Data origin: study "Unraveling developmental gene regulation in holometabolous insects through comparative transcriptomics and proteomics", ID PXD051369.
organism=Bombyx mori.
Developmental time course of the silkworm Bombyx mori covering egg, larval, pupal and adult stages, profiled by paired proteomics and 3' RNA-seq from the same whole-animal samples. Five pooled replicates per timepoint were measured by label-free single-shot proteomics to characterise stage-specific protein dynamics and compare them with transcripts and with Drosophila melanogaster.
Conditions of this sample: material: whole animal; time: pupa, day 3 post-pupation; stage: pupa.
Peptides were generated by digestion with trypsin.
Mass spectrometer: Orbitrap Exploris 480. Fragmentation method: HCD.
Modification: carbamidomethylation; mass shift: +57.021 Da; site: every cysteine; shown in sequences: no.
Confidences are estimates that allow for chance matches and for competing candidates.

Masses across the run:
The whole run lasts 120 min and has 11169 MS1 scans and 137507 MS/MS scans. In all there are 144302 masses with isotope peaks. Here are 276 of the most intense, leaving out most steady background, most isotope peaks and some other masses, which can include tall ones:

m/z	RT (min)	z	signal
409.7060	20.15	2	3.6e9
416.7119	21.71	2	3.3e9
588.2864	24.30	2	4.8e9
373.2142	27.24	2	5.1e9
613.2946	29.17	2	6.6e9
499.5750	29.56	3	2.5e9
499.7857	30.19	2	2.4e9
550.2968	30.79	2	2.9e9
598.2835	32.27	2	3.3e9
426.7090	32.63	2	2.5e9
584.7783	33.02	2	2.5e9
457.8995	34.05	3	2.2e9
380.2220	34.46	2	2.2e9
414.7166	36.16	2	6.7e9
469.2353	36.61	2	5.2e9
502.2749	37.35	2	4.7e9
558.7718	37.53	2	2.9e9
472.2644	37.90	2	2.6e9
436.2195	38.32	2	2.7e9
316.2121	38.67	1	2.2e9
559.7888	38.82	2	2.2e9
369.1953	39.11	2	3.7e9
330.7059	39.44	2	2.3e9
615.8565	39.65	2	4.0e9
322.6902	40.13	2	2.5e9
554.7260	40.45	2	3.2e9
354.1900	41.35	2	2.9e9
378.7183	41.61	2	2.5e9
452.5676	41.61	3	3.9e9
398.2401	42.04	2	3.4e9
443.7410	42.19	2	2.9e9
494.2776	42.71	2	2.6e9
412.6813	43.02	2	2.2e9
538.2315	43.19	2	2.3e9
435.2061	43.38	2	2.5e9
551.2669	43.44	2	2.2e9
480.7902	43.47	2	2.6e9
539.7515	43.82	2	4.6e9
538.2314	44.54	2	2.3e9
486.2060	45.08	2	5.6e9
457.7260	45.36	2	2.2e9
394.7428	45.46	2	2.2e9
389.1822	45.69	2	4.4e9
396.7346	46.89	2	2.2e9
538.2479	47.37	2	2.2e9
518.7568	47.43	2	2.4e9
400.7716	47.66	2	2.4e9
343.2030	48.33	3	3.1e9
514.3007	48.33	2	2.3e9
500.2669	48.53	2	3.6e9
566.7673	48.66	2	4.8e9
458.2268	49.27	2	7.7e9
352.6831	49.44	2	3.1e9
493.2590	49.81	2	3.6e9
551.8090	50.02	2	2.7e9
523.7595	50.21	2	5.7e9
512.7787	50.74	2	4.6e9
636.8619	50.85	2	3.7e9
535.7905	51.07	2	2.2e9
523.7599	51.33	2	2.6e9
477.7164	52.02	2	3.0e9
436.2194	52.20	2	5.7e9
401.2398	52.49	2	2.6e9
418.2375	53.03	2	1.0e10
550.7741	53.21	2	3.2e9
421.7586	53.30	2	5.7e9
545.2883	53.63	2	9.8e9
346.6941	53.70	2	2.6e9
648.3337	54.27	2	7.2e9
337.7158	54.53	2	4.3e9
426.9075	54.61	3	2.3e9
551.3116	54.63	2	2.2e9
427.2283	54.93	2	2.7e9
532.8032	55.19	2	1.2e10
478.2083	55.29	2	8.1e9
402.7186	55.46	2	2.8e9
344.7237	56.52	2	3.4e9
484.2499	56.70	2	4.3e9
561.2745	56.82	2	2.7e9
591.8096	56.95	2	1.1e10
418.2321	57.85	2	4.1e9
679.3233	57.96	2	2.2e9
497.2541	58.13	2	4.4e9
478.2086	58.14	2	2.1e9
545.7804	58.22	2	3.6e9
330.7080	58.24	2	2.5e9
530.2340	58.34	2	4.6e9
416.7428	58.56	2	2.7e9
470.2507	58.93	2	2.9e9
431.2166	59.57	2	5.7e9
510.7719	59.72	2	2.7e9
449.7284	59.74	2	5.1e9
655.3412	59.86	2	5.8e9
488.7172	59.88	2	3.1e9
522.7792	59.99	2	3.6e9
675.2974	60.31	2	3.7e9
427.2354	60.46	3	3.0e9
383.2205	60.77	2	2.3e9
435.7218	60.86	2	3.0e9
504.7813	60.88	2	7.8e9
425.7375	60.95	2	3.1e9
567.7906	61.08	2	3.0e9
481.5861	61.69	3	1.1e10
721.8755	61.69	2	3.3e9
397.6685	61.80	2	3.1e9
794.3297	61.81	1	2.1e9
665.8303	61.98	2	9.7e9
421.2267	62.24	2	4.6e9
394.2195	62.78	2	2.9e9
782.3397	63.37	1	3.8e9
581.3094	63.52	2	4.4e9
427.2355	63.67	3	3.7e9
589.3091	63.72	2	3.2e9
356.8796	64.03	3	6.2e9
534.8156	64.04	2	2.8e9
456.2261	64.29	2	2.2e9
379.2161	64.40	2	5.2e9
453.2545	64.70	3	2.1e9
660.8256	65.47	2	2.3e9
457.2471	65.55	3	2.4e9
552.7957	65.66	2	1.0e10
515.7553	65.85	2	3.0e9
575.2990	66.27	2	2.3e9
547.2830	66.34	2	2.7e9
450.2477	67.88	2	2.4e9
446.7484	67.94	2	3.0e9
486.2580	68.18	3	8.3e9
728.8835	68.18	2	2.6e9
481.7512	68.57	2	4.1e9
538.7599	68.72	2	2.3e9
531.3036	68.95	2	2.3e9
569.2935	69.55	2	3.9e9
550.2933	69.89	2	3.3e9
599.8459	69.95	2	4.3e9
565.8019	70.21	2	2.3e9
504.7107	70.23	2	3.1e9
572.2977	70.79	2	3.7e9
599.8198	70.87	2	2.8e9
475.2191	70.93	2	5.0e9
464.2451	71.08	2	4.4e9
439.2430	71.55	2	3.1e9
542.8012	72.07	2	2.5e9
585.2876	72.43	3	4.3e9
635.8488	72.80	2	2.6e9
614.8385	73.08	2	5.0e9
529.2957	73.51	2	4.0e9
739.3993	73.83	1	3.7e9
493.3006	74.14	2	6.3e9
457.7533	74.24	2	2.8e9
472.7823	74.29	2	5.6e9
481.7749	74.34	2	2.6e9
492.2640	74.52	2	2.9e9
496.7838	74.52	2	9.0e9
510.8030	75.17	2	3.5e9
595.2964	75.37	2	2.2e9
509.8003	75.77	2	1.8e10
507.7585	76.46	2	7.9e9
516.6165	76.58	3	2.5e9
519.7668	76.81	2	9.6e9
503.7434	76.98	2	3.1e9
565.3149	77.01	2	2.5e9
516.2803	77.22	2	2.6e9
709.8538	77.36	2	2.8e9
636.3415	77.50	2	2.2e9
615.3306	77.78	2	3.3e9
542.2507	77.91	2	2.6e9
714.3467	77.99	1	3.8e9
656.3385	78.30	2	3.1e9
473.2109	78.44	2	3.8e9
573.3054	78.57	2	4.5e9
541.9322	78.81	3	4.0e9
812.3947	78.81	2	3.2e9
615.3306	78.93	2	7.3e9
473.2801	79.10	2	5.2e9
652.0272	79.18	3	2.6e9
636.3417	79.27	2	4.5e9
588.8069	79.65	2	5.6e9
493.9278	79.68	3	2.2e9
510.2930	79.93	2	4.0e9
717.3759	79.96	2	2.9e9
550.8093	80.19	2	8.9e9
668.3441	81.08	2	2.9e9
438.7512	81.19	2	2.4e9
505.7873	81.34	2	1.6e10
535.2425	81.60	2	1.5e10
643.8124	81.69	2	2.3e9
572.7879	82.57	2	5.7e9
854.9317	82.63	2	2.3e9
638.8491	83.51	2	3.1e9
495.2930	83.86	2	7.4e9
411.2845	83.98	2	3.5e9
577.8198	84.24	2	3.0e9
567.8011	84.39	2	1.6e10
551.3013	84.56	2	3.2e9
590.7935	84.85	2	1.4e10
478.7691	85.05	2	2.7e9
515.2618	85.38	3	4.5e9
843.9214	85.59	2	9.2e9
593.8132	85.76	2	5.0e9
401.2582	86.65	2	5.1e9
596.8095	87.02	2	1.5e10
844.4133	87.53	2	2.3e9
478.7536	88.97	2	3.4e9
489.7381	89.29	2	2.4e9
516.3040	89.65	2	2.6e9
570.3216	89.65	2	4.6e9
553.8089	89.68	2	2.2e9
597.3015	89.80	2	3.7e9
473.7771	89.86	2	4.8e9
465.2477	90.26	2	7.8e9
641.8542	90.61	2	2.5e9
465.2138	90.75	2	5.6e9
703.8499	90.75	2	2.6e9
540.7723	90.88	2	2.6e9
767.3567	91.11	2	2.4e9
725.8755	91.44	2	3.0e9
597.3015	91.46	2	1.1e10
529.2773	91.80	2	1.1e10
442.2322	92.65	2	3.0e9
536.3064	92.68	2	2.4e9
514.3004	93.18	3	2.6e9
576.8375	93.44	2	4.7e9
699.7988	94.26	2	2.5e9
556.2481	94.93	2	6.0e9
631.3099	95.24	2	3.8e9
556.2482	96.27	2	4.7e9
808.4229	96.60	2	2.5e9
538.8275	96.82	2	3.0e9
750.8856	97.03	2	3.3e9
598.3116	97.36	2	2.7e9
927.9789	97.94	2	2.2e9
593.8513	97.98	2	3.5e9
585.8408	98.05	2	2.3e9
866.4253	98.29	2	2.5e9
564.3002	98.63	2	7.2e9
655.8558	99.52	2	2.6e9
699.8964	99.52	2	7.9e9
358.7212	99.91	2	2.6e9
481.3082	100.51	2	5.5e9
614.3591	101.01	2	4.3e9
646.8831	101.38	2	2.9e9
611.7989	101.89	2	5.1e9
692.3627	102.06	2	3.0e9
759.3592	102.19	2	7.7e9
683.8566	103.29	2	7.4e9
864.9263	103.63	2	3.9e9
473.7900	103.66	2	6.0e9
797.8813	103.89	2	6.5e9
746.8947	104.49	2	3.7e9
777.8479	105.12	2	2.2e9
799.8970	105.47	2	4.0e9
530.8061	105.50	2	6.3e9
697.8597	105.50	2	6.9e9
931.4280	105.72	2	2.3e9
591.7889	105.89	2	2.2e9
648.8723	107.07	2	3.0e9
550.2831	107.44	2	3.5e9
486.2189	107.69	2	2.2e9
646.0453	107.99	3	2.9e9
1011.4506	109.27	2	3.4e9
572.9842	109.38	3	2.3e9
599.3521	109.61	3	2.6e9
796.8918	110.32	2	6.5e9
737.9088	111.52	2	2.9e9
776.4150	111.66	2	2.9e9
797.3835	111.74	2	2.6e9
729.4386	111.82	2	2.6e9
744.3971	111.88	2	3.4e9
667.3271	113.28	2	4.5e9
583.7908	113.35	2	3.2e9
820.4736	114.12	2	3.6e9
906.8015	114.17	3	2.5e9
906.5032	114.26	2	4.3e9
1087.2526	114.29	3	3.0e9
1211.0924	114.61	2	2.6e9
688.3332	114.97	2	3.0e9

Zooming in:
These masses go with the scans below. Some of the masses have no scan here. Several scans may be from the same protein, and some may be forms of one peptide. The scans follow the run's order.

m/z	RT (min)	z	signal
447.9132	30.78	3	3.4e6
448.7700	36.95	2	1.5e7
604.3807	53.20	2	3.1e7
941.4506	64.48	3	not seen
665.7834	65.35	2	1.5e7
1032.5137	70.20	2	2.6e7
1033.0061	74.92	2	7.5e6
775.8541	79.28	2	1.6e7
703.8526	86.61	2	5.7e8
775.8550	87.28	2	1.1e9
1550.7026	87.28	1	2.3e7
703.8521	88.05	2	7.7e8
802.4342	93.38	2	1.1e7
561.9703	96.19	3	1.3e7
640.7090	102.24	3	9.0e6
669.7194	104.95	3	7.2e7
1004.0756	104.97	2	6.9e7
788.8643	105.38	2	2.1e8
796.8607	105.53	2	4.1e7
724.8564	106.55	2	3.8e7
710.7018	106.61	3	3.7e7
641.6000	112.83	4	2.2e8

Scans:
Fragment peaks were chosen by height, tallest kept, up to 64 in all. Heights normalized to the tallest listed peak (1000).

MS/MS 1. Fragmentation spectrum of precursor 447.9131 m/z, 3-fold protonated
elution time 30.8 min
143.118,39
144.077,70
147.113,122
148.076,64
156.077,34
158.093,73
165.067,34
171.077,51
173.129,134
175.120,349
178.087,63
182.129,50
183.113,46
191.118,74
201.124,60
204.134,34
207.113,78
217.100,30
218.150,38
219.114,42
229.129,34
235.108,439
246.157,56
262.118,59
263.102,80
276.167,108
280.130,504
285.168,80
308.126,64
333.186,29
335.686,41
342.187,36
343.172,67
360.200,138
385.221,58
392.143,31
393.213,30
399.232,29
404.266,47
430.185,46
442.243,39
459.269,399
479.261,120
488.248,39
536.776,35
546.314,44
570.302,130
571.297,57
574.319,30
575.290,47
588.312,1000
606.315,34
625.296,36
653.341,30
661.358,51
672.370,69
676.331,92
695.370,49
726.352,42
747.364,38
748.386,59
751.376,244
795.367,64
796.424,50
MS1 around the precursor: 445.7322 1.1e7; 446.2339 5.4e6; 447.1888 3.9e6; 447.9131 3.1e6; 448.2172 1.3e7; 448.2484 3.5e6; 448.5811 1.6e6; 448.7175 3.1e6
First choice: LRDERPSALER - 90%
Source protein: [acyl-carrier-protein] S-malonyltransferase (A0A8R2LVE6)
Labelled peaks:
mz,ion
175.120,y1+ +R
672.370,y6+
479.261,y8++ +ER
536.776,y9++ +D
385.221,b3+ +LRD
335.686,b5++ +ER
158.093,y1-NH3+
399.232,y3-H2O+
606.315,y10-NH3++
653.341,b5-NH3+
442.243,precursor-NH3+++

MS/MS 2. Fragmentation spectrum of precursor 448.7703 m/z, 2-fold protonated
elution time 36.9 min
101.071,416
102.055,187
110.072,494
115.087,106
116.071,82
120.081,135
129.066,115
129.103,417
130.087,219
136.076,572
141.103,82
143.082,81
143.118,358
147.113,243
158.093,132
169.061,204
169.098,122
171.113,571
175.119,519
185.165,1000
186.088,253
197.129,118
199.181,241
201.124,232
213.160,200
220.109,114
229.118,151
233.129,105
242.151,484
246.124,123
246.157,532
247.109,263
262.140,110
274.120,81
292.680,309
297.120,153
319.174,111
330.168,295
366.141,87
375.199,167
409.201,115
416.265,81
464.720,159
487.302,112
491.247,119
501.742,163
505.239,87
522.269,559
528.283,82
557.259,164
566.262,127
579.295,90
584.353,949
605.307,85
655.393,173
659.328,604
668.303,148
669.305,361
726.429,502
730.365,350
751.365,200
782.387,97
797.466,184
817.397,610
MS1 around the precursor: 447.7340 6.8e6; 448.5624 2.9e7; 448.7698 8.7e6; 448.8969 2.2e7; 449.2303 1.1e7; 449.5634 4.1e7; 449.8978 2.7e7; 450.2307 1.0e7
First choice: VAAAPAVAAR - 99%
Source protein: Putative cuticle protein (BmorCPR68, C0H6R0)
Labelled peaks:
mz,ion
175.119,y1+ +R
246.157,y2+ +A
416.265,y4+ +VA
487.302,y5+ +A
584.353,y6+ +P
292.680,y6++
655.393,y7+ +A
726.429,y8+ +A
797.466,y9+ +A
171.113,b2+ +VA
242.151,b3+ +A
158.093,y1-NH3+
143.118,a2+

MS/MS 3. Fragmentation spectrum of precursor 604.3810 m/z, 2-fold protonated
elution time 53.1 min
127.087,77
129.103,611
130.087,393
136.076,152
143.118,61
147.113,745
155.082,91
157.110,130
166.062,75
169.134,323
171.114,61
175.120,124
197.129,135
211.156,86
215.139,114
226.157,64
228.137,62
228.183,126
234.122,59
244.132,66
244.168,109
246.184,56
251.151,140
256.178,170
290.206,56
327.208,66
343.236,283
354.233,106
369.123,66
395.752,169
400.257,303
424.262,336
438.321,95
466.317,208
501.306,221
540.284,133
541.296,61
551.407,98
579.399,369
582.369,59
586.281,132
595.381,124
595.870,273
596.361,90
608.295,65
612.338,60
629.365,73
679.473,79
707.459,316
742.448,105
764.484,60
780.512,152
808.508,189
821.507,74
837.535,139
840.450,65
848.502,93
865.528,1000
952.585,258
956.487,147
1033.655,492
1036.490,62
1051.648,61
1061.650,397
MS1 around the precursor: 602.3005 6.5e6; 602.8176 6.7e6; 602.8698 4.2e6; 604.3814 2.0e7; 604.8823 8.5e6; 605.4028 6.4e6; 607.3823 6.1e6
First choice: RVPIIQTGPVK - 99%
Source protein: SHSP domain-containing protein (101736792, A0A8R1WFX5)
Labelled peaks:
mz,ion
147.113,y1+ +K
246.184,y2+ +V
343.236,y3+ +P
400.257,y4+ +G
501.306,y5+ +T
629.365,y6+ +Q
742.448,y7+ +I
952.585,y9+ +PI
1051.648,y10+ +V
256.178,b2+ +RV
466.317,b4+ +PI
579.399,b5+ +I
290.206,b5++
707.459,b6+ +Q
354.233,b6++
808.508,b7+ +T
865.528,b8+ +G
1061.650,b10+ +PV
129.103,y1-H2O+
130.087,y1-NH3+
612.338,y6-NH3+
395.752,b7-H2O++
848.502,b8-NH3+
424.262,b8-H2O++
228.183,a2+
438.321,a4+
551.407,a5+
780.512,a7+
837.535,a8+
1033.655,a10+
595.381,precursor-H2O++
595.870,precursor-NH3++
127.087,internal-GP-CO
155.082,internal-GP
169.134,internal-VP-CO
197.129,internal-VP

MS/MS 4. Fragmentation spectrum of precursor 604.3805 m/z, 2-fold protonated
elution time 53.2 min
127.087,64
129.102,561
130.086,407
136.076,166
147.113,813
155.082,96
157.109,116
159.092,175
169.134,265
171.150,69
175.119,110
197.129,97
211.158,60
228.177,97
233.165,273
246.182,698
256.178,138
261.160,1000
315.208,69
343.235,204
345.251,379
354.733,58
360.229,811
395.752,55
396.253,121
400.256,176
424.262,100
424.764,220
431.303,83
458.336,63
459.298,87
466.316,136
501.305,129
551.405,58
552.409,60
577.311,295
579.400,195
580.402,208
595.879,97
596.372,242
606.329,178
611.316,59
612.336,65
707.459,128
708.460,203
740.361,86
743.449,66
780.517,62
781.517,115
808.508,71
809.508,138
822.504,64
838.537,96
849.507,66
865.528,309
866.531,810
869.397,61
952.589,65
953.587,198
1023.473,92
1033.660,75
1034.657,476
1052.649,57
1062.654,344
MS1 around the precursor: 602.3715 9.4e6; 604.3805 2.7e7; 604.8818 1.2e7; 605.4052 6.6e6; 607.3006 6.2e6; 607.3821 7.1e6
The same precursor as scan 3 and at about the same time. The peaks in common include scan 3's b7+, b8+, y1+, y2+, y3+, y4+, y5+ and y9+.
First choice: RVPIIQTGPVK - 99%
Source protein: SHSP domain-containing protein (101736792, A0A8R1WFX5)
Labelled peaks:
mz,ion
147.113,y1+ +K
246.182,y2+ +V
343.235,y3+ +P
400.256,y4+ +G
501.305,y5+ +T
952.589,y9+
256.178,b2+ +RV
466.316,b4+ +PI
579.400,b5+ +I
707.459,b6+ +Q
808.508,b7+ +T
865.528,b8+ +G
129.102,y1-H2O+
130.086,y1-NH3+
612.336,y6-NH3+
395.752,b7-H2O++
424.262,b8-H2O++
551.405,a5+
780.517,a7+

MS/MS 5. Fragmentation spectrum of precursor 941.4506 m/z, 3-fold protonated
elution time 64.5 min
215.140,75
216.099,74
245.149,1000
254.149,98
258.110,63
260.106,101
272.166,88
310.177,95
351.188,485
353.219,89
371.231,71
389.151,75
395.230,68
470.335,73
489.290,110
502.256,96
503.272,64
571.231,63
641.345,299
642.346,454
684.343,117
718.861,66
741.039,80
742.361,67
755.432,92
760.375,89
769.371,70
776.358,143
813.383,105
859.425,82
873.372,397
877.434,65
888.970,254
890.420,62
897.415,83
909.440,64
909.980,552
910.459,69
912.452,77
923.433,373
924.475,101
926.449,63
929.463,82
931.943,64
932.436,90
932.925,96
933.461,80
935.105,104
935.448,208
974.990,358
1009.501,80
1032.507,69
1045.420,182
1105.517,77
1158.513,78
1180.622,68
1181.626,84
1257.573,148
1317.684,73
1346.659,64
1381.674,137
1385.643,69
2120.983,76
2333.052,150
First choice: SQQEERN[Deamidated]GDLVQGSYSLVEPDGTRR selected as M+1 - 90%
Source protein: Putative cuticle protein (BmorCPR68, C0H6R0)
Labelled peaks:
mz,ion
489.290,y4+
245.149,y4++
351.188,y6++ +PD
718.861,y13++
888.970,y16++ +LVQ
974.990,y18++ +GD
1032.507,y19++ +N[Deamidated]
216.099,b2+ +SQ
873.372,b7+
1045.420,b9+ +GD
1158.513,b10+ +L
1257.573,b11+ +V
1385.643,b12+ +Q
2120.983,b19+
2333.052,b21+ +PD
684.343,y6-NH3+
813.383,y7-NH3+
912.452,y8-NH3+
935.105,precursor-H2O+++
935.448,precursor-NH3+++
258.110,internal-QE

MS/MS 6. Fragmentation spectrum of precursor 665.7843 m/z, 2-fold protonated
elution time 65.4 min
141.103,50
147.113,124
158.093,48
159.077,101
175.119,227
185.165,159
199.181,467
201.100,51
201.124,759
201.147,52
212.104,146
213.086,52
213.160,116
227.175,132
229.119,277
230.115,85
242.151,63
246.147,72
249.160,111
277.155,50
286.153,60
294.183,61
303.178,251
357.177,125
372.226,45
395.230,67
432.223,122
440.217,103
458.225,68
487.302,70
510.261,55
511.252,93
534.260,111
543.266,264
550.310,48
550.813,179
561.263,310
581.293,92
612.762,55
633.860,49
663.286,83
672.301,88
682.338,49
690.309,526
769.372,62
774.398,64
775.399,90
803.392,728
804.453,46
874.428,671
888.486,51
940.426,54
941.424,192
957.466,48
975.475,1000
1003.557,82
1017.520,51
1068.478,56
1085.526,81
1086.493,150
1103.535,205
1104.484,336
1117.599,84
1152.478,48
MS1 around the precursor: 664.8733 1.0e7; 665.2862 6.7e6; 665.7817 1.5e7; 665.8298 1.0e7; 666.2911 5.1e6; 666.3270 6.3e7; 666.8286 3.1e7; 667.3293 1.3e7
First choice: unidentified
Several fragments fit a peptide of similar m/z: DLQTALEEEQR (2+), giving y1+ 175.119, b2+ 229.119, y2+ 303.178, b3+ 357.177, y3+ 432.223, b4+ 458.225, y4+ 561.263, y5+ 690.309, y6+ 803.392, y7+ 874.428, y8+ 975.475, y9+ 1103.535

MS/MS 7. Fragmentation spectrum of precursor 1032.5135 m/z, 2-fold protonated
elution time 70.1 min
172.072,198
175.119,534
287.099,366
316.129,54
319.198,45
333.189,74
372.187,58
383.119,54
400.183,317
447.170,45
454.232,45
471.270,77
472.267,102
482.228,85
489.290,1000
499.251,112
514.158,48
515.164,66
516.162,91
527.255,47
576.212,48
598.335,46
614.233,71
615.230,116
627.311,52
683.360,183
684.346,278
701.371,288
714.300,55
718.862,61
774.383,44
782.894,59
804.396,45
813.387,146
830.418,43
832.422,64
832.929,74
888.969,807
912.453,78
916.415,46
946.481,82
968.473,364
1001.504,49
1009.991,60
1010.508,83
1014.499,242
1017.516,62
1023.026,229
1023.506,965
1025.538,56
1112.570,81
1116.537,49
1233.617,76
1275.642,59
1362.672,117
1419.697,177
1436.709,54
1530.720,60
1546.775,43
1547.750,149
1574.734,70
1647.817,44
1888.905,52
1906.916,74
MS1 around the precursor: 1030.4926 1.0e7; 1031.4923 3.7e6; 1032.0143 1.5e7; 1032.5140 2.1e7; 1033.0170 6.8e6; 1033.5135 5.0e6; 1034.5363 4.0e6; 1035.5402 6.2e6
First choice: NGDLVQGSYSLVEPDGTRR selected as M+1 - 99%
Source protein: Putative cuticle protein (BmorCPR68, C0H6R0)
Labelled peaks:
mz,ion
175.119,y1+ +R
489.290,y4+ +GTR
701.371,y6+ +PD
830.418,y7+ +E
1436.709,y13+
718.862,y13++
782.894,y14++ +Q
832.422,y15++ +V
888.969,y16++ +L
946.481,y17++ +D
172.072,b2+ +NG
287.099,b3+ +D
400.183,b4+ +L
499.251,b5+ +V
627.311,b6+ +Q
1233.617,b12+
1574.734,b15+ +EPD
1888.905,b18+ +GTR
472.267,y4-NH3+
683.360,y6-H2O+
684.346,y6-NH3+
813.387,y7-NH3+
912.453,y8-NH3+
1025.538,y9-NH3+
1112.570,y10-NH3+
1275.642,y11-NH3+
1419.697,y13-NH3+
1546.775,y14-H2O+
1547.750,y14-NH3+
774.383,y14-NH3++
482.228,b5-NH3+
916.415,b9-H2O+
1116.537,b11-H2O+
372.187,a4+
1023.506,precursor-NH3++
527.255,internal-PDGTR
832.929,y15++ M+1

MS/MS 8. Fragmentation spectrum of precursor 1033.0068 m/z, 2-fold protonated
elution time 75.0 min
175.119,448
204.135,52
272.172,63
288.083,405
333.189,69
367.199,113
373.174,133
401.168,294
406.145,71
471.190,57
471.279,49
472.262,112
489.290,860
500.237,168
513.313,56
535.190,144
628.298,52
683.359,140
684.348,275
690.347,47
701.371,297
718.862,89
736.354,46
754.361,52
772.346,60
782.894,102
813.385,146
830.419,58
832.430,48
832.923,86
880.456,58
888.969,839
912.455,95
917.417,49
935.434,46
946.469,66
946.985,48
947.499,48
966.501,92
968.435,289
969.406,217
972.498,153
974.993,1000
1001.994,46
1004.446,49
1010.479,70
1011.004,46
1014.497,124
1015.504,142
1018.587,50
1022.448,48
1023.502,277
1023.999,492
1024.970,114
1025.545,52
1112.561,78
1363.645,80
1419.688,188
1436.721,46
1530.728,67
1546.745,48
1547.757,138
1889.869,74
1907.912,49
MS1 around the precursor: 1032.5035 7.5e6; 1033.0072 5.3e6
First choice: N[Deamidated]GDLVQGSYSLVEPDGTRR selected as M+1 - 90%
Source protein: Putative cuticle protein (BmorCPR68, C0H6R0)
Labelled peaks:
mz,ion
175.119,y1+ +R
489.290,y4+ +GTR
701.371,y6+ +PD
830.419,y7+ +E
690.347,y12++
1436.721,y13+ +G
718.862,y13++
782.894,y14++ +Q
832.430,y15++ +V
888.969,y16++ +L
946.469,y17++ +D
974.993,y18++ +G
288.083,b3+ +N[Deamidated]GD
401.168,b4+ +L
500.237,b5+ +V
628.298,b6+ +Q
772.346,b8+ +GS
1022.448,b10+ +YS
1363.645,b13+ +LVE
471.279,y4-H2O+
472.262,y4-NH3+
683.359,y6-H2O+
684.348,y6-NH3+
813.385,y7-NH3+
912.455,y8-NH3+
1025.545,y9-NH3+
1112.561,y10-NH3+
1419.688,y13-NH3+
1547.757,y14-NH3+
880.456,y16-NH3++
1004.446,b10-H2O+
373.174,a4+
1023.502,precursor-H2O++
1023.999,precursor-NH3++

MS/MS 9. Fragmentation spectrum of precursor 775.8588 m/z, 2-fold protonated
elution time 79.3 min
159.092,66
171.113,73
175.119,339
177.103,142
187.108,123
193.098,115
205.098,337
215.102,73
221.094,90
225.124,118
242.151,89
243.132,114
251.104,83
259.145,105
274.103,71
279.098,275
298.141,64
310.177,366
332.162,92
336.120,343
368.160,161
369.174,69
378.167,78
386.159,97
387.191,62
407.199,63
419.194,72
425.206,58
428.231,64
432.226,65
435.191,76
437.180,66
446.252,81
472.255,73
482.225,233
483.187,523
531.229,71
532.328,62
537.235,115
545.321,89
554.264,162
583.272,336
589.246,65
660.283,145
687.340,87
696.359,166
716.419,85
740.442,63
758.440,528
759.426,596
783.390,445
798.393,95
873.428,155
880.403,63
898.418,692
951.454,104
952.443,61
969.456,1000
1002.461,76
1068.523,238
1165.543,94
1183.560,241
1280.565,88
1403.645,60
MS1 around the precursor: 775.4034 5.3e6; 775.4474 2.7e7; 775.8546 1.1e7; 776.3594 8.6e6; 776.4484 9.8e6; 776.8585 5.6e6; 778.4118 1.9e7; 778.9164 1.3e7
First choice: FGYDVADSLTGDYK - 99%
Source protein: Putative cuticle protein (BmorCPR68, C0H6R0)
Labelled peaks:
mz,ion
310.177,y2+ +YK
425.206,y3+ +D
482.225,y4+ +G
583.272,y5+ +T
696.359,y6+ +L
783.390,y7+ +S
898.418,y8+ +D
969.456,y9+ +A
1068.523,y10+ +V
1183.560,y11+ +D
1403.645,y13+ +GY
205.098,b2+ +FG
368.160,b3+ +Y
483.187,b4+ +D
407.199,y3-H2O+
880.403,y8-H2O+
951.454,y9-H2O+
1165.543,y11-H2O+
177.103,a2+
171.113,internal-VA
187.108,internal-DV-CO
193.098,internal-GY-CO
215.102,internal-DV
221.094,internal-GY
251.104,internal-YD-CO
274.103,internal-ADS
279.098,internal-YD
336.120,internal-GYD
378.167,internal-YDV
387.191,internal-ADSL
435.191,internal-GYDV

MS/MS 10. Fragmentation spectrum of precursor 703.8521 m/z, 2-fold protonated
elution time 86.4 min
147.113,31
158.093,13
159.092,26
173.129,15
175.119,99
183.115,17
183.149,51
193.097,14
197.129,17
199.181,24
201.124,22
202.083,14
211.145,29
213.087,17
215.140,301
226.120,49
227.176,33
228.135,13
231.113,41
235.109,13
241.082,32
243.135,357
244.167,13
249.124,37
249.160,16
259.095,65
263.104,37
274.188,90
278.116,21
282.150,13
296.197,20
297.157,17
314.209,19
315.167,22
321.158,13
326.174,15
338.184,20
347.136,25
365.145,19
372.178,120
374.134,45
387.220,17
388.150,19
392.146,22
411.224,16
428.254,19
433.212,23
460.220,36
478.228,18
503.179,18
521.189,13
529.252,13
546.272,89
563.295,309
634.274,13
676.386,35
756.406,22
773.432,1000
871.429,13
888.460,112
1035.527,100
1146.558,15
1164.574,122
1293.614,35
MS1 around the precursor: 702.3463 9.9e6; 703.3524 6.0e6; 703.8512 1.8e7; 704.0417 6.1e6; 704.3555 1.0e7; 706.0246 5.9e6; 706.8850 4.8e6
First choice: IEEFDPLPQYR - 50% or LEEFDPLPQYR - 50%
Leucine and isoleucine cannot be told apart here.
Source protein: Putative cuticle protein (BmorCPR68, C0H6R0)
Labelled peaks for the first candidate:
mz,ion
175.119,y1+ +R
338.184,y2+ +Y
563.295,y4+ +PQ
676.386,y5+ +L
773.432,y6+ +P
387.220,y6++
888.460,y7+ +D
1035.527,y8+ +F
1164.574,y9+ +E
1293.614,y10+ +E
243.135,b2+ +IE
372.178,b3+ +E
634.274,b5+ +FD
158.093,y1-NH3+
321.158,y2-NH3+
546.272,y4-NH3+
756.406,y6-NH3+
871.429,y7-NH3+
1146.558,y9-H2O+
215.140,a2+
183.149,internal-PL-CO
211.145,internal-PL
213.087,internal-DP
226.120,internal-PQ
235.109,internal-FD-CO
241.082,internal-EE-H2O
259.095,internal-EE
263.104,internal-FD
326.174,internal-DPL
374.134,internal-EFD-H2O
392.146,internal-EFD
521.189,internal-EEFD

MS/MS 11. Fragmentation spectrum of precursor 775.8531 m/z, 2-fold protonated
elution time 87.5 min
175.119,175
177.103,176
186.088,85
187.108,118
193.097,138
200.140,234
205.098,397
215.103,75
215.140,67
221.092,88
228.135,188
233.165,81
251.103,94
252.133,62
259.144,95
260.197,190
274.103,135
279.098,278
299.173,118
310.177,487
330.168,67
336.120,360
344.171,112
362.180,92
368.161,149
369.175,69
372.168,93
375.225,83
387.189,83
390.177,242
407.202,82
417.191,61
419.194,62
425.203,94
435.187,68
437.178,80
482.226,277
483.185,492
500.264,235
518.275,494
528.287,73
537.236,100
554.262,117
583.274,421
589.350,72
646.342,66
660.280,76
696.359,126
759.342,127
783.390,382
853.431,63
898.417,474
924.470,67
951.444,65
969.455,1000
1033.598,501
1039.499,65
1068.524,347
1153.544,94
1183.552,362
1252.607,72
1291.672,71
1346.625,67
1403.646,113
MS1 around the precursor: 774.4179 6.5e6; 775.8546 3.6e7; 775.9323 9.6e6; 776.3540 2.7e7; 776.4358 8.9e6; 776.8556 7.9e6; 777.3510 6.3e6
Same precursor as scan 9, but 8 min later. Shared peaks include that scan's y5+, y6+, y7+, y8+, y9+, y10+, y11+ and y13+.
First choice: FGYDVADSLTGDYK - 99%
Source protein: Putative cuticle protein (BmorCPR68, C0H6R0)
Labelled peaks:
mz,ion
310.177,y2+ +YK
425.203,y3+ +D
482.226,y4+ +G
583.274,y5+ +T
696.359,y6+ +L
783.390,y7+ +S
898.417,y8+ +D
969.455,y9+ +A
1068.524,y10+ +V
1183.552,y11+ +D
1346.625,y12+ +Y
1403.646,y13+ +G
205.098,b2+ +FG
368.161,b3+ +Y
483.185,b4+ +D
951.444,y9-H2O+
177.103,a2+
187.108,internal-DV-CO
193.097,internal-GY-CO
215.103,internal-DV
215.140,internal-LT
221.092,internal-GY
251.103,internal-YD-CO
274.103,internal-ADS
279.098,internal-YD
336.120,internal-GYD
387.189,internal-ADSL
435.187,internal-GYDV

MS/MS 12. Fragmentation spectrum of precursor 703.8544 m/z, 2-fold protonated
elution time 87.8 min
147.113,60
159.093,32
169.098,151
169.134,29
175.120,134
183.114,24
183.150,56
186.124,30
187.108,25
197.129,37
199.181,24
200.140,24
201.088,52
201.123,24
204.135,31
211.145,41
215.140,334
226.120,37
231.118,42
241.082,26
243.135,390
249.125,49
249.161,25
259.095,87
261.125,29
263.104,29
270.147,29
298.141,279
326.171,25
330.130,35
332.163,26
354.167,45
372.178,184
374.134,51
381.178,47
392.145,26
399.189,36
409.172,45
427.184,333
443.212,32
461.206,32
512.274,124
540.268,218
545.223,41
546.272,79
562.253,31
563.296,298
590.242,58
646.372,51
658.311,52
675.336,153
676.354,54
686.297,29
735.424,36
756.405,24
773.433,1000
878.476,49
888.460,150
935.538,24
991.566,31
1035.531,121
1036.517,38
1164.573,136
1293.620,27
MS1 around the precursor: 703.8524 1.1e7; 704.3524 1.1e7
First choice: IEEFDPLPQYR - 50% or LEEFDPLPQYR - 50%
Leucine and isoleucine cannot be told apart here.
Source protein: Putative cuticle protein (BmorCPR68, C0H6R0)
Labelled peaks for the first candidate:
mz,ion
175.120,y1+ +R
563.296,y4+ +PQY
773.433,y6+ +PL
888.460,y7+ +D
1035.531,y8+ +F
1164.573,y9+ +E
1293.620,y10+ +E
243.135,b2+ +IE
372.178,b3+ +E
546.272,y4-NH3+
756.405,y6-NH3+
354.167,b3-H2O+
215.140,a2+
183.150,internal-PL-CO
211.145,internal-PL
226.120,internal-PQ
241.082,internal-EE-H2O
259.095,internal-EE
263.104,internal-FD
326.171,internal-DPL
374.134,internal-EFD-H2O
392.145,internal-EFD

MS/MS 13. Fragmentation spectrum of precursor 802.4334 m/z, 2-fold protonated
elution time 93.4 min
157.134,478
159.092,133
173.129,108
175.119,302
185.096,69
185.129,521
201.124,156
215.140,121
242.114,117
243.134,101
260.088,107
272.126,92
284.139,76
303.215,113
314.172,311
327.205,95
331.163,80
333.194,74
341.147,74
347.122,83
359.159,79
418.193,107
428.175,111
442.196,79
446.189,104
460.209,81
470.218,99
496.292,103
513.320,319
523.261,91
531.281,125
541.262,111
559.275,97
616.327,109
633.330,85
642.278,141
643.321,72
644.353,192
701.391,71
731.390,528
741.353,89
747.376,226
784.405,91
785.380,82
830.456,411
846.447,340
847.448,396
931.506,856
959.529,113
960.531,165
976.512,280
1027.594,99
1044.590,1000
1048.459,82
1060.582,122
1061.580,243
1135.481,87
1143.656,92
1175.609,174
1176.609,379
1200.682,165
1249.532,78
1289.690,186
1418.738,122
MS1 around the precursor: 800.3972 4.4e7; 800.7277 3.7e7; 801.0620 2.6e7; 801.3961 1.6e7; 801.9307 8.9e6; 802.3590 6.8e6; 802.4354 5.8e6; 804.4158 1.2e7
First choice: LSSDGVLTVSMPLQR selected as M+1 - 99%
Source protein: SHSP domain-containing protein (101736792, A0A8R1WFX5)
Labelled peaks:
mz,ion
175.119,y1+ +R
513.320,y4+ +PLQ
644.353,y5+ +M
731.390,y6+ +S
830.456,y7+ +V
931.506,y8+ +T
1044.590,y9+ +L
1143.656,y10+ +V
1200.682,y11+ +G
201.124,b2+ +LS
460.209,b5+ +SDG
559.275,b6+ +V
496.292,y4-NH3+
442.196,b5-H2O+
541.262,b6-H2O+
173.129,a2+
531.281,a6+
260.088,internal-SDG
272.126,internal-DGV
347.122,internal-SSDG
359.159,internal-SDGV

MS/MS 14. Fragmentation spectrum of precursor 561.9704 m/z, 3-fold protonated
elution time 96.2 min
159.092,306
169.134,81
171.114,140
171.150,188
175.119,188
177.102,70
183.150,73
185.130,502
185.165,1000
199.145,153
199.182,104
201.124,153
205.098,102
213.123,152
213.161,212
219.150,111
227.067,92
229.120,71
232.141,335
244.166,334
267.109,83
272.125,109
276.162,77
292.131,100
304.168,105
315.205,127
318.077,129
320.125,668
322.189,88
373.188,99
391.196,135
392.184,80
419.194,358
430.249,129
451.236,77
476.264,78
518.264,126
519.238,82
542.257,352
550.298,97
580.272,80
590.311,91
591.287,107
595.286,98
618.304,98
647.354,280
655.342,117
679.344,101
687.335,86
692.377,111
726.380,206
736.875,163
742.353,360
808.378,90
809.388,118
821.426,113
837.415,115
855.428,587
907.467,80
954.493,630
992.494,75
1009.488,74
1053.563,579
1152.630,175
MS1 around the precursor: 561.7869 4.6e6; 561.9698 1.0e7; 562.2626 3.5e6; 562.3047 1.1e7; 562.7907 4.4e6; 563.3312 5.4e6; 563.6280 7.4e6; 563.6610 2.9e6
First choice: IVDGFVVVEALHEEK - 99%
Source protein: SHSP domain-containing protein (101736792, A0A8R1WFX5)
Labelled peaks:
mz,ion
542.257,y4+
655.342,y5+ +L
726.380,y6+ +A
855.428,y7+ +E
954.493,y8+ +V
1053.563,y9+ +V
1152.630,y10+ +V
213.161,b2+ +IV
837.415,y7-H2O+
185.165,a2+
272.125,internal-VDG
304.168,internal-GFV
320.125,internal-DGF
322.189,internal-ALH
419.194,internal-VDGF

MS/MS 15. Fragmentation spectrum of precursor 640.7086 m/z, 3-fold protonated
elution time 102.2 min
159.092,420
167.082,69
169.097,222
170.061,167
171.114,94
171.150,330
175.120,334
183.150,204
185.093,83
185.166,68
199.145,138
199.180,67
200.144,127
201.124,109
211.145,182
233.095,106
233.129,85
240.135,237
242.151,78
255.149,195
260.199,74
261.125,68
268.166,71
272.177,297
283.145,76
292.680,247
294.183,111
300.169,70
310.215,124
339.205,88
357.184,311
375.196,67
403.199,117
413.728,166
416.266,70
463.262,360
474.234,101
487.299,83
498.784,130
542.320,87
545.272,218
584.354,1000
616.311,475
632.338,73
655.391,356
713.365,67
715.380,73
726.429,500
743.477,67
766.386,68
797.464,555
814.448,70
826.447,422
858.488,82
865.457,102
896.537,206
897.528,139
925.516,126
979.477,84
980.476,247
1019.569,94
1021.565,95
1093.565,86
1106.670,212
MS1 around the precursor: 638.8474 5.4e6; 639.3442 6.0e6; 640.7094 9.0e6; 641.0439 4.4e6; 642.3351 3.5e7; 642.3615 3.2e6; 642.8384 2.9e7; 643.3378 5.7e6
Compared with scan 2, this peptide measures about 1023.58 Da heavier. The peaks in common include that scan's y1+, y4+, y5+, y6+, y6++, y7+, y8+ and y9+.
First choice: VVPAAYAAAPLVAAAPAVAAR - 99%
Source protein: Putative cuticle protein (BmorCPR68, C0H6R0)
Labelled peaks:
mz,ion
175.120,y1+ +R
416.266,y4+ +VAA
487.299,y5+ +A
584.354,y6+ +P
292.680,y6++
655.391,y7+ +A
726.429,y8+ +A
797.464,y9+ +A
896.537,y10+ +V
1106.670,y12+ +PL
199.145,b2+ +VV
814.448,b9+
300.169,y3-NH3+
171.150,a2+
240.135,internal-PAA
242.151,internal-VAA
268.166,internal-VPA
310.215,internal-PLV
339.205,internal-VPAA
403.199,internal-PAAY
474.234,internal-PAAYA
545.272,internal-PAAYAA

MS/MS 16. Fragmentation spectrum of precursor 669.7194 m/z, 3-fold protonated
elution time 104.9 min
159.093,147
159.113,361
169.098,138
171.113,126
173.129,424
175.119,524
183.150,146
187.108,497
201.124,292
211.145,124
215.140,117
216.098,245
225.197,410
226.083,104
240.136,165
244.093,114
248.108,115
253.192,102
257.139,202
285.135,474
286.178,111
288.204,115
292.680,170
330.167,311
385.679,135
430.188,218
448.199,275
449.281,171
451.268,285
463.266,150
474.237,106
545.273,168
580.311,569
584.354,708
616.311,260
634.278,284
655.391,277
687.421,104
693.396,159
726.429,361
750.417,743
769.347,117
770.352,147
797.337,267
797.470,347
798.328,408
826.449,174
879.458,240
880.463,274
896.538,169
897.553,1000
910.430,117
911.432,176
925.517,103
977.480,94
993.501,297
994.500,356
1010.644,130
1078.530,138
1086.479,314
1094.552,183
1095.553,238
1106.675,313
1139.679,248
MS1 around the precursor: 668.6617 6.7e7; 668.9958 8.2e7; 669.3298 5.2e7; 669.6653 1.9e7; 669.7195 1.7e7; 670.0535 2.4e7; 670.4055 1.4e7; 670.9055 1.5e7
Compared with scan 15, the neutral mass is about 87.03 Da heavier. The peaks in common include scan 15's y1+, y6+, y6++, y7+, y8+, y9+, y10+ and y12+. Moved by the same mass: scan 15's b2+ to 286.178 (b3+ here).
First choice: SVVPAAYAAAPLVAAAPAVAAR - 90%
Source protein: Putative cuticle protein (BmorCPR68, C0H6R0)
Labelled peaks:
mz,ion
175.119,y1+ +R
584.354,y6+
292.680,y6++
655.391,y7+ +A
726.429,y8+ +A
797.470,y9+ +A
896.538,y10+ +V
1106.675,y12+ +PL
187.108,b2+ +SV
286.178,b3+ +V
169.098,b2-H2O+
159.113,a2+
240.136,internal-PAA
474.237,internal-PAAYA
545.273,internal-PAAYAA

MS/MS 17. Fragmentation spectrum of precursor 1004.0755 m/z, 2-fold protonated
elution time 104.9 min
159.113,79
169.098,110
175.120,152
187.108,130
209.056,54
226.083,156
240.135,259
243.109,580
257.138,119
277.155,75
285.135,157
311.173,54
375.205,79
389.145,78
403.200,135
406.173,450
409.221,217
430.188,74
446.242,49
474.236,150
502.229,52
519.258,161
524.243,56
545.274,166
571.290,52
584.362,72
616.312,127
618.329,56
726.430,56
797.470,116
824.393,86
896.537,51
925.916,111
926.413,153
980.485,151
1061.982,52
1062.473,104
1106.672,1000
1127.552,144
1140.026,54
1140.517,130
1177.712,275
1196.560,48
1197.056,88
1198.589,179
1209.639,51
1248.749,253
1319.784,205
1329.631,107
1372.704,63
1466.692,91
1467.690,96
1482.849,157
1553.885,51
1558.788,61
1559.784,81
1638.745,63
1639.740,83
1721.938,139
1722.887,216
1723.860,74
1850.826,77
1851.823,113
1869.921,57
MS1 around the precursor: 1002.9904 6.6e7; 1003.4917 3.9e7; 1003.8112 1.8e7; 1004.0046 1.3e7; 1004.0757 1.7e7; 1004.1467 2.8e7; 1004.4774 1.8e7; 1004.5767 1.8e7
The same neutral mass as scan 16, at another charge and at about the same time. Recurring here: that scan's b2+, y1+, y8+, y9+, y10+ and y12+.
First choice: SVVPAAYAAAPLVAAAPAVAAR - 99%
Source protein: Putative cuticle protein (BmorCPR68, C0H6R0)
Labelled peaks:
mz,ion
175.120,y1+ +R
726.430,y8+
797.470,y9+ +A
896.537,y10+ +V
1106.672,y12+ +PL
1177.712,y13+ +A
1248.749,y14+ +A
1319.784,y15+ +A
1482.849,y16+ +Y
1553.885,y17+ +A
187.108,b2+ +SV
169.098,b2-H2O+
159.113,a2+
240.135,internal-PAA
311.173,internal-AAAP
403.200,internal-PAAY
474.236,internal-PAAYA
545.274,internal-PAAYAA

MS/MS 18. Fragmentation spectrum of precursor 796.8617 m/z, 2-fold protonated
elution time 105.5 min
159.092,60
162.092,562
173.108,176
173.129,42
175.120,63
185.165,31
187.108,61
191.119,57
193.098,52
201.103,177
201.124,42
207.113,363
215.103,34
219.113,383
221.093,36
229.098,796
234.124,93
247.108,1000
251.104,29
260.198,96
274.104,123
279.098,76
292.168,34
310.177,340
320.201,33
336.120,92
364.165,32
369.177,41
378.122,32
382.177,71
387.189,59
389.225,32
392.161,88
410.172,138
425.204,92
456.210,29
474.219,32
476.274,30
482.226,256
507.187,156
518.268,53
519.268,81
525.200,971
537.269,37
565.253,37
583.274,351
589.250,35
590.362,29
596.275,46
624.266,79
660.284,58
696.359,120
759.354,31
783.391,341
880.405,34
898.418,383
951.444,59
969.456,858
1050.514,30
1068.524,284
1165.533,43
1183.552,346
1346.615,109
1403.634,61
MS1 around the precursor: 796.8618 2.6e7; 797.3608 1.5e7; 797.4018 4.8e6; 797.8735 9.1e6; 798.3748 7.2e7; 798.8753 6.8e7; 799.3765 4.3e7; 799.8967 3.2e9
Relative to scan 9, this peptide measures about 42.01 Da heavier. Recurring here: scan 9's y5+, y6+, y7+, y8+, y9+, y10+, y11+ and y13+. Moved by the same mass: that scan's b2+ to 247.108, b3+ to 410.172, b4+ to 525.200.
First choice: [Acetyl]-FGYDVADSLTGDYK - 85%
Source protein: Putative cuticle protein (BmorCPR68, C0H6R0)
Labelled peaks:
mz,ion
310.177,y2+ +YK
425.204,y3+ +D
482.226,y4+ +G
583.274,y5+ +T
696.359,y6+ +L
783.391,y7+ +S
898.418,y8+ +D
969.456,y9+ +A
1068.524,y10+ +V
1183.552,y11+ +D
1346.615,y12+ +Y
1403.634,y13+ +G
247.108,b2+ +[Acetyl]-FG
410.172,b3+ +Y
525.200,b4+ +D
624.266,b5+ +V
292.168,y2-H2O+
880.405,y8-H2O+
951.444,y9-H2O+
1050.514,y10-H2O+
1165.533,y11-H2O+
229.098,b2-H2O+
392.161,b3-H2O+
507.187,b4-H2O+
162.092,a1+
219.113,a2+
382.177,a3+
596.275,a5+
173.129,internal-SL-CO
187.108,internal-DV-CO
193.098,internal-GY-CO
201.124,internal-SL
215.103,internal-DV
221.093,internal-GY
251.104,internal-YD-CO
274.104,internal-ADS
279.098,internal-YD
336.120,internal-GYD
387.189,internal-ADSL

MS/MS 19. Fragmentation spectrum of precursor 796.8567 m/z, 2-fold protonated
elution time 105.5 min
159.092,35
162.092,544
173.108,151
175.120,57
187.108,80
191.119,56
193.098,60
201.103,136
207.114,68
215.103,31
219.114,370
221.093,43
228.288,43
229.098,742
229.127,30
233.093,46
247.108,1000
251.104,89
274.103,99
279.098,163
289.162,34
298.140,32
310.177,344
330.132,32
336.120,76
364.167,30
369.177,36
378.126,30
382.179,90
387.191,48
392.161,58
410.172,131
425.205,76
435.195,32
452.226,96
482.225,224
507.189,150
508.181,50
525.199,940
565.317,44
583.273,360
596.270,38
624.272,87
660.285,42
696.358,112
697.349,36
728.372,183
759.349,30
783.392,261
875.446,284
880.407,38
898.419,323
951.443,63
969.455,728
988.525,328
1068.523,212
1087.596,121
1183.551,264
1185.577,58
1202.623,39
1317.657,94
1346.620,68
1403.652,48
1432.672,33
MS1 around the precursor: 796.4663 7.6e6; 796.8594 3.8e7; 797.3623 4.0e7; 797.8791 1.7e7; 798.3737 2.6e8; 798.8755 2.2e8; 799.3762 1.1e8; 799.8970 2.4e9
Same precursor as scan 18 and at about the same time. The peaks in common include that scan's y5+, y6+, y7+, y8+, y9+, y10+, y11+ and y12+.
First choice: [Acetyl]-FGYDVADSLTGDYK - 85%
Source protein: Putative cuticle protein (BmorCPR68, C0H6R0)
Labelled peaks:
mz,ion
310.177,y2+ +YK
425.205,y3+ +D
482.225,y4+ +G
583.273,y5+ +T
696.358,y6+ +L
783.392,y7+ +S
898.419,y8+ +D
969.455,y9+ +A
1068.523,y10+ +V
1183.551,y11+ +D
1346.620,y12+ +Y
247.108,b2+ +[Acetyl]-FG
410.172,b3+ +Y
525.199,b4+ +D
624.272,b5+ +V
880.407,y8-H2O+
951.443,y9-H2O+
229.098,b2-H2O+
392.161,b3-H2O+
507.189,b4-H2O+
162.092,a1+
219.114,a2+
382.179,a3+
596.270,a5+
187.108,internal-DV-CO
193.098,internal-GY-CO
215.103,internal-DV
221.093,internal-GY
251.104,internal-YD-CO
274.103,internal-ADS
279.098,internal-YD
336.120,internal-GYD
387.191,internal-ADSL

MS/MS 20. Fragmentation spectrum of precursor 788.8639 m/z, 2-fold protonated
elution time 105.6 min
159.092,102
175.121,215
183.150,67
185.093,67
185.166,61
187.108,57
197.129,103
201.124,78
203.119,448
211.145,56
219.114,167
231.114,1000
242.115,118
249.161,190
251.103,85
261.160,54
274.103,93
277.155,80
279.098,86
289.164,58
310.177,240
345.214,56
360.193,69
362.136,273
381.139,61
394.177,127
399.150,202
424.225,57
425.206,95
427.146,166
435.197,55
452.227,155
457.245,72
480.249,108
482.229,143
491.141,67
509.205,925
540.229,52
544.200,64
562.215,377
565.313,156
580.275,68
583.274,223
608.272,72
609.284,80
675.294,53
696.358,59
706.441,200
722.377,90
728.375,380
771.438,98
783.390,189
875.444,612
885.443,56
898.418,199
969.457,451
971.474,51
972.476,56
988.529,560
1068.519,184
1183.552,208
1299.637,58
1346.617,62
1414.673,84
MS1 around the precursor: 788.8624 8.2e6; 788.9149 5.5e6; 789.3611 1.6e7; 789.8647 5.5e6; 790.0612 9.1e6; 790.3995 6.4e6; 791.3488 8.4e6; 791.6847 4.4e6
Compared with scan 9, the neutral mass is about 26.01 Da heavier. Shared peaks include that scan's y4+, y5+, y6+, y7+, y8+, y9+, y10+ and y11+. Moved by the same mass: that scan's b2+ to 231.114, b3+ to 394.177, b4+ to 509.205.
First choice: [Delta:H(2)C(2)]-FGYDVADSLTGDYK - 90%
Source protein: Putative cuticle protein (BmorCPR68, C0H6R0)
Labelled peaks:
mz,ion
310.177,y2+ +YK
425.206,y3+ +D
482.229,y4+ +G
583.274,y5+ +T
696.358,y6+ +L
783.390,y7+ +S
898.418,y8+ +D
969.457,y9+ +A
1068.519,y10+ +V
1183.552,y11+ +D
1346.617,y12+ +Y
231.114,b2+ +[Delta:H(2)C(2)]-FG
394.177,b3+ +Y
509.205,b4+ +D
608.272,b5+ +V
203.119,a2+
580.275,a5+
201.124,internal-SL
251.103,internal-YD-CO
274.103,internal-ADS
279.098,internal-YD

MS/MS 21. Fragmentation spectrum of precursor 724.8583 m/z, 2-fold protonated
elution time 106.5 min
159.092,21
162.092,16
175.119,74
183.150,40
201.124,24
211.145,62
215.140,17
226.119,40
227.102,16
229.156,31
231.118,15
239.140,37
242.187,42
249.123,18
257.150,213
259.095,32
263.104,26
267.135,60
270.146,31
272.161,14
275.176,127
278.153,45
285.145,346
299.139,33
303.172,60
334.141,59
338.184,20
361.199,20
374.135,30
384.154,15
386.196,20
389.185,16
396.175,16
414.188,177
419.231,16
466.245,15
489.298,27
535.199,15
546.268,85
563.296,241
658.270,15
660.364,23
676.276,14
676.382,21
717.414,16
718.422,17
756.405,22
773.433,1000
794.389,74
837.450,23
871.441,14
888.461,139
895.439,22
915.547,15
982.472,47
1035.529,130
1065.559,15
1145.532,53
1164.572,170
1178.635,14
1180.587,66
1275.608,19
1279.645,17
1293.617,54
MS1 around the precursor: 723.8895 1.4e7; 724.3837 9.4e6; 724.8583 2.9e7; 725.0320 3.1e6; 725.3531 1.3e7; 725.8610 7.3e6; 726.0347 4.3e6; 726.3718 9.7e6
First choice: [Acetyl]-IEEFDPLPQYR - 40% or [Acetyl]-LEEFDPLPQYR - 40%
Leucine and isoleucine cannot be told apart here.
Source protein: Putative cuticle protein (BmorCPR68, C0H6R0)
Labelled peaks for the first candidate:
mz,ion
175.119,y1+ +R
338.184,y2+ +Y
466.245,y3+ +Q
563.296,y4+ +P
676.382,y5+ +L
773.433,y6+ +P
888.461,y7+ +D
1035.529,y8+ +F
1164.572,y9+ +E
1293.617,y10+ +E
285.145,b2+ +[Acetyl]-IE
414.188,b3+ +E
546.268,y4-NH3+
756.405,y6-NH3+
871.441,y7-NH3+
1275.608,y10-H2O+
267.135,b2-H2O+
396.175,b3-H2O+
658.270,b5-H2O+
257.150,a2+
386.196,a3+
183.150,internal-PL-CO
211.145,internal-PL
226.119,internal-PQ
259.095,internal-EE
263.104,internal-FD
389.185,internal-PQY

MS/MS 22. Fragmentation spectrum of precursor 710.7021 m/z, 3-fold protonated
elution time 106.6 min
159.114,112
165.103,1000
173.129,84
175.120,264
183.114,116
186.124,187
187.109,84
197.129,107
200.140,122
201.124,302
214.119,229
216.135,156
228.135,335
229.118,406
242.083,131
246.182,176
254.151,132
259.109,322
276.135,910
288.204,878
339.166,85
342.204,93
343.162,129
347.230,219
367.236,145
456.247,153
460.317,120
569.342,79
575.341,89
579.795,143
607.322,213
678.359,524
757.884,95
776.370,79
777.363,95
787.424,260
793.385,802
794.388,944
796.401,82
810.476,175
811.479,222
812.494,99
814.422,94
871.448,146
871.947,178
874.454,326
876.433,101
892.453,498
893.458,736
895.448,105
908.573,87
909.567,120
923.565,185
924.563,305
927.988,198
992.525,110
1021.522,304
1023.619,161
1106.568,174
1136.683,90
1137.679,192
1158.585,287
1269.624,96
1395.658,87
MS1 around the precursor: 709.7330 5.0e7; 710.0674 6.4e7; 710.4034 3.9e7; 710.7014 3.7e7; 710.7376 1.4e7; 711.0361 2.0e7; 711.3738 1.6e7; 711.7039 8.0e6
First choice: FQINLDIQHFSPDDITVK - 99%
Source protein: SHSP domain-containing protein (101736792, A0A8R1WFX5)
Labelled peaks:
mz,ion
246.182,y2+ +VK
347.230,y3+ +T
460.317,y4+ +I
575.341,y5+ +D
787.424,y7+ +PD
874.454,y8+ +S
1021.522,y9+ +F
1158.585,y10+ +H
579.795,y10++
757.884,y13++ +DIQ
814.422,y14++ +L
871.448,y15++ +N
927.988,y16++ +I
276.135,b2+ +FQ
1269.624,y11-NH3+
259.109,b2-NH3+
342.204,internal-LDI
343.162,internal-NLD
456.247,internal-INLD
871.947,y15++ M+1

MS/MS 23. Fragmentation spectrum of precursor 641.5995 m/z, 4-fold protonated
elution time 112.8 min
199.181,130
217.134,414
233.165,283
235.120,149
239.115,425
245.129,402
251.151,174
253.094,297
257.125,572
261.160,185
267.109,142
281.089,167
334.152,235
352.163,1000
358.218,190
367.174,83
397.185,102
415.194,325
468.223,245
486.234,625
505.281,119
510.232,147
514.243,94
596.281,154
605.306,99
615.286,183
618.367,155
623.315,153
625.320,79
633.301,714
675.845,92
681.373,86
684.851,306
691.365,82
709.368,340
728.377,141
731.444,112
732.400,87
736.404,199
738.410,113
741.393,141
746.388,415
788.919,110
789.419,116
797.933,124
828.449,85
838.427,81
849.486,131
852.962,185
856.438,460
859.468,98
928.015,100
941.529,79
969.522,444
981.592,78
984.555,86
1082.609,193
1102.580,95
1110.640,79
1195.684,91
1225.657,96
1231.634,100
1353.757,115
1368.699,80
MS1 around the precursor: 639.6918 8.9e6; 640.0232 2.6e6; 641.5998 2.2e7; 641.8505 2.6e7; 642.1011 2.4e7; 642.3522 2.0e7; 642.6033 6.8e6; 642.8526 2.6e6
First choice: unknown

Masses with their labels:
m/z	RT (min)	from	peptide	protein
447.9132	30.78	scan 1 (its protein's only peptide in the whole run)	LRDERPSALER	[acyl-carrier-protein] S-malonyltransferase (A0A8R2LVE6) (rests on one peptide)
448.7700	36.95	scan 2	VAAAPAVAAR	BmorCPR68
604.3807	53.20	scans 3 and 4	RVPIIQTGPVK	SHSP domain-containing protein (A0A8R1WFX5)
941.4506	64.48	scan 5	SQQEERN[Deamidated]GDLVQGSYSLVEPDGTRR selected as M+1	BmorCPR68
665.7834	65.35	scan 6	not assigned	-
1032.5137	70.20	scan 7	NGDLVQGSYSLVEPDGTRR selected as M+1	BmorCPR68
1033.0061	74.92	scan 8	N[Deamidated]GDLVQGSYSLVEPDGTRR selected as M+1	BmorCPR68
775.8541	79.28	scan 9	FGYDVADSLTGDYK	BmorCPR68
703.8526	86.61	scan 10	IEEFDPLPQYR (I or L uncertain)	BmorCPR68
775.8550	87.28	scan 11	FGYDVADSLTGDYK	BmorCPR68
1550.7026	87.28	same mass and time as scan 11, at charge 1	FGYDVADSLTGDYK	BmorCPR68
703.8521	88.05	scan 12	IEEFDPLPQYR (I or L uncertain)	BmorCPR68
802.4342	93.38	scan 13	LSSDGVLTVSMPLQR selected as M+1	SHSP domain-containing protein (A0A8R1WFX5)
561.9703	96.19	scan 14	IVDGFVVVEALHEEK	SHSP domain-containing protein (A0A8R1WFX5)
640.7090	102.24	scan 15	VVPAAYAAAPLVAAAPAVAAR	BmorCPR68
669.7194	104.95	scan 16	SVVPAAYAAAPLVAAAPAVAAR	BmorCPR68
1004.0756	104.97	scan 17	SVVPAAYAAAPLVAAAPAVAAR	BmorCPR68
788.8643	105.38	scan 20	[Delta:H(2)C(2)]-FGYDVADSLTGDYK	BmorCPR68
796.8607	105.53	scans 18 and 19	[Acetyl]-FGYDVADSLTGDYK	BmorCPR68
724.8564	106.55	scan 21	[Acetyl]-IEEFDPLPQYR (I or L uncertain)	BmorCPR68
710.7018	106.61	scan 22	FQINLDIQHFSPDDITVK	SHSP domain-containing protein (A0A8R1WFX5)
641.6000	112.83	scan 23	not assigned	-

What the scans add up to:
- Scans 2, 5, 7, 8, 9, 10, 11, 12, 15, 16, 17, 18, 19, 20 and 21: 7 peptides of Putative cuticle protein (BmorCPR68, C0H6R0). These scans cover residues 18-89 of its 316 residues.
- Scans 3, 4, 13, 14 and 22: 4 peptides of SHSP domain-containing protein (101736792, A0A8R1WFX5). These scans cover residues 64-96, 126-140 and 147-157 of its 178 residues.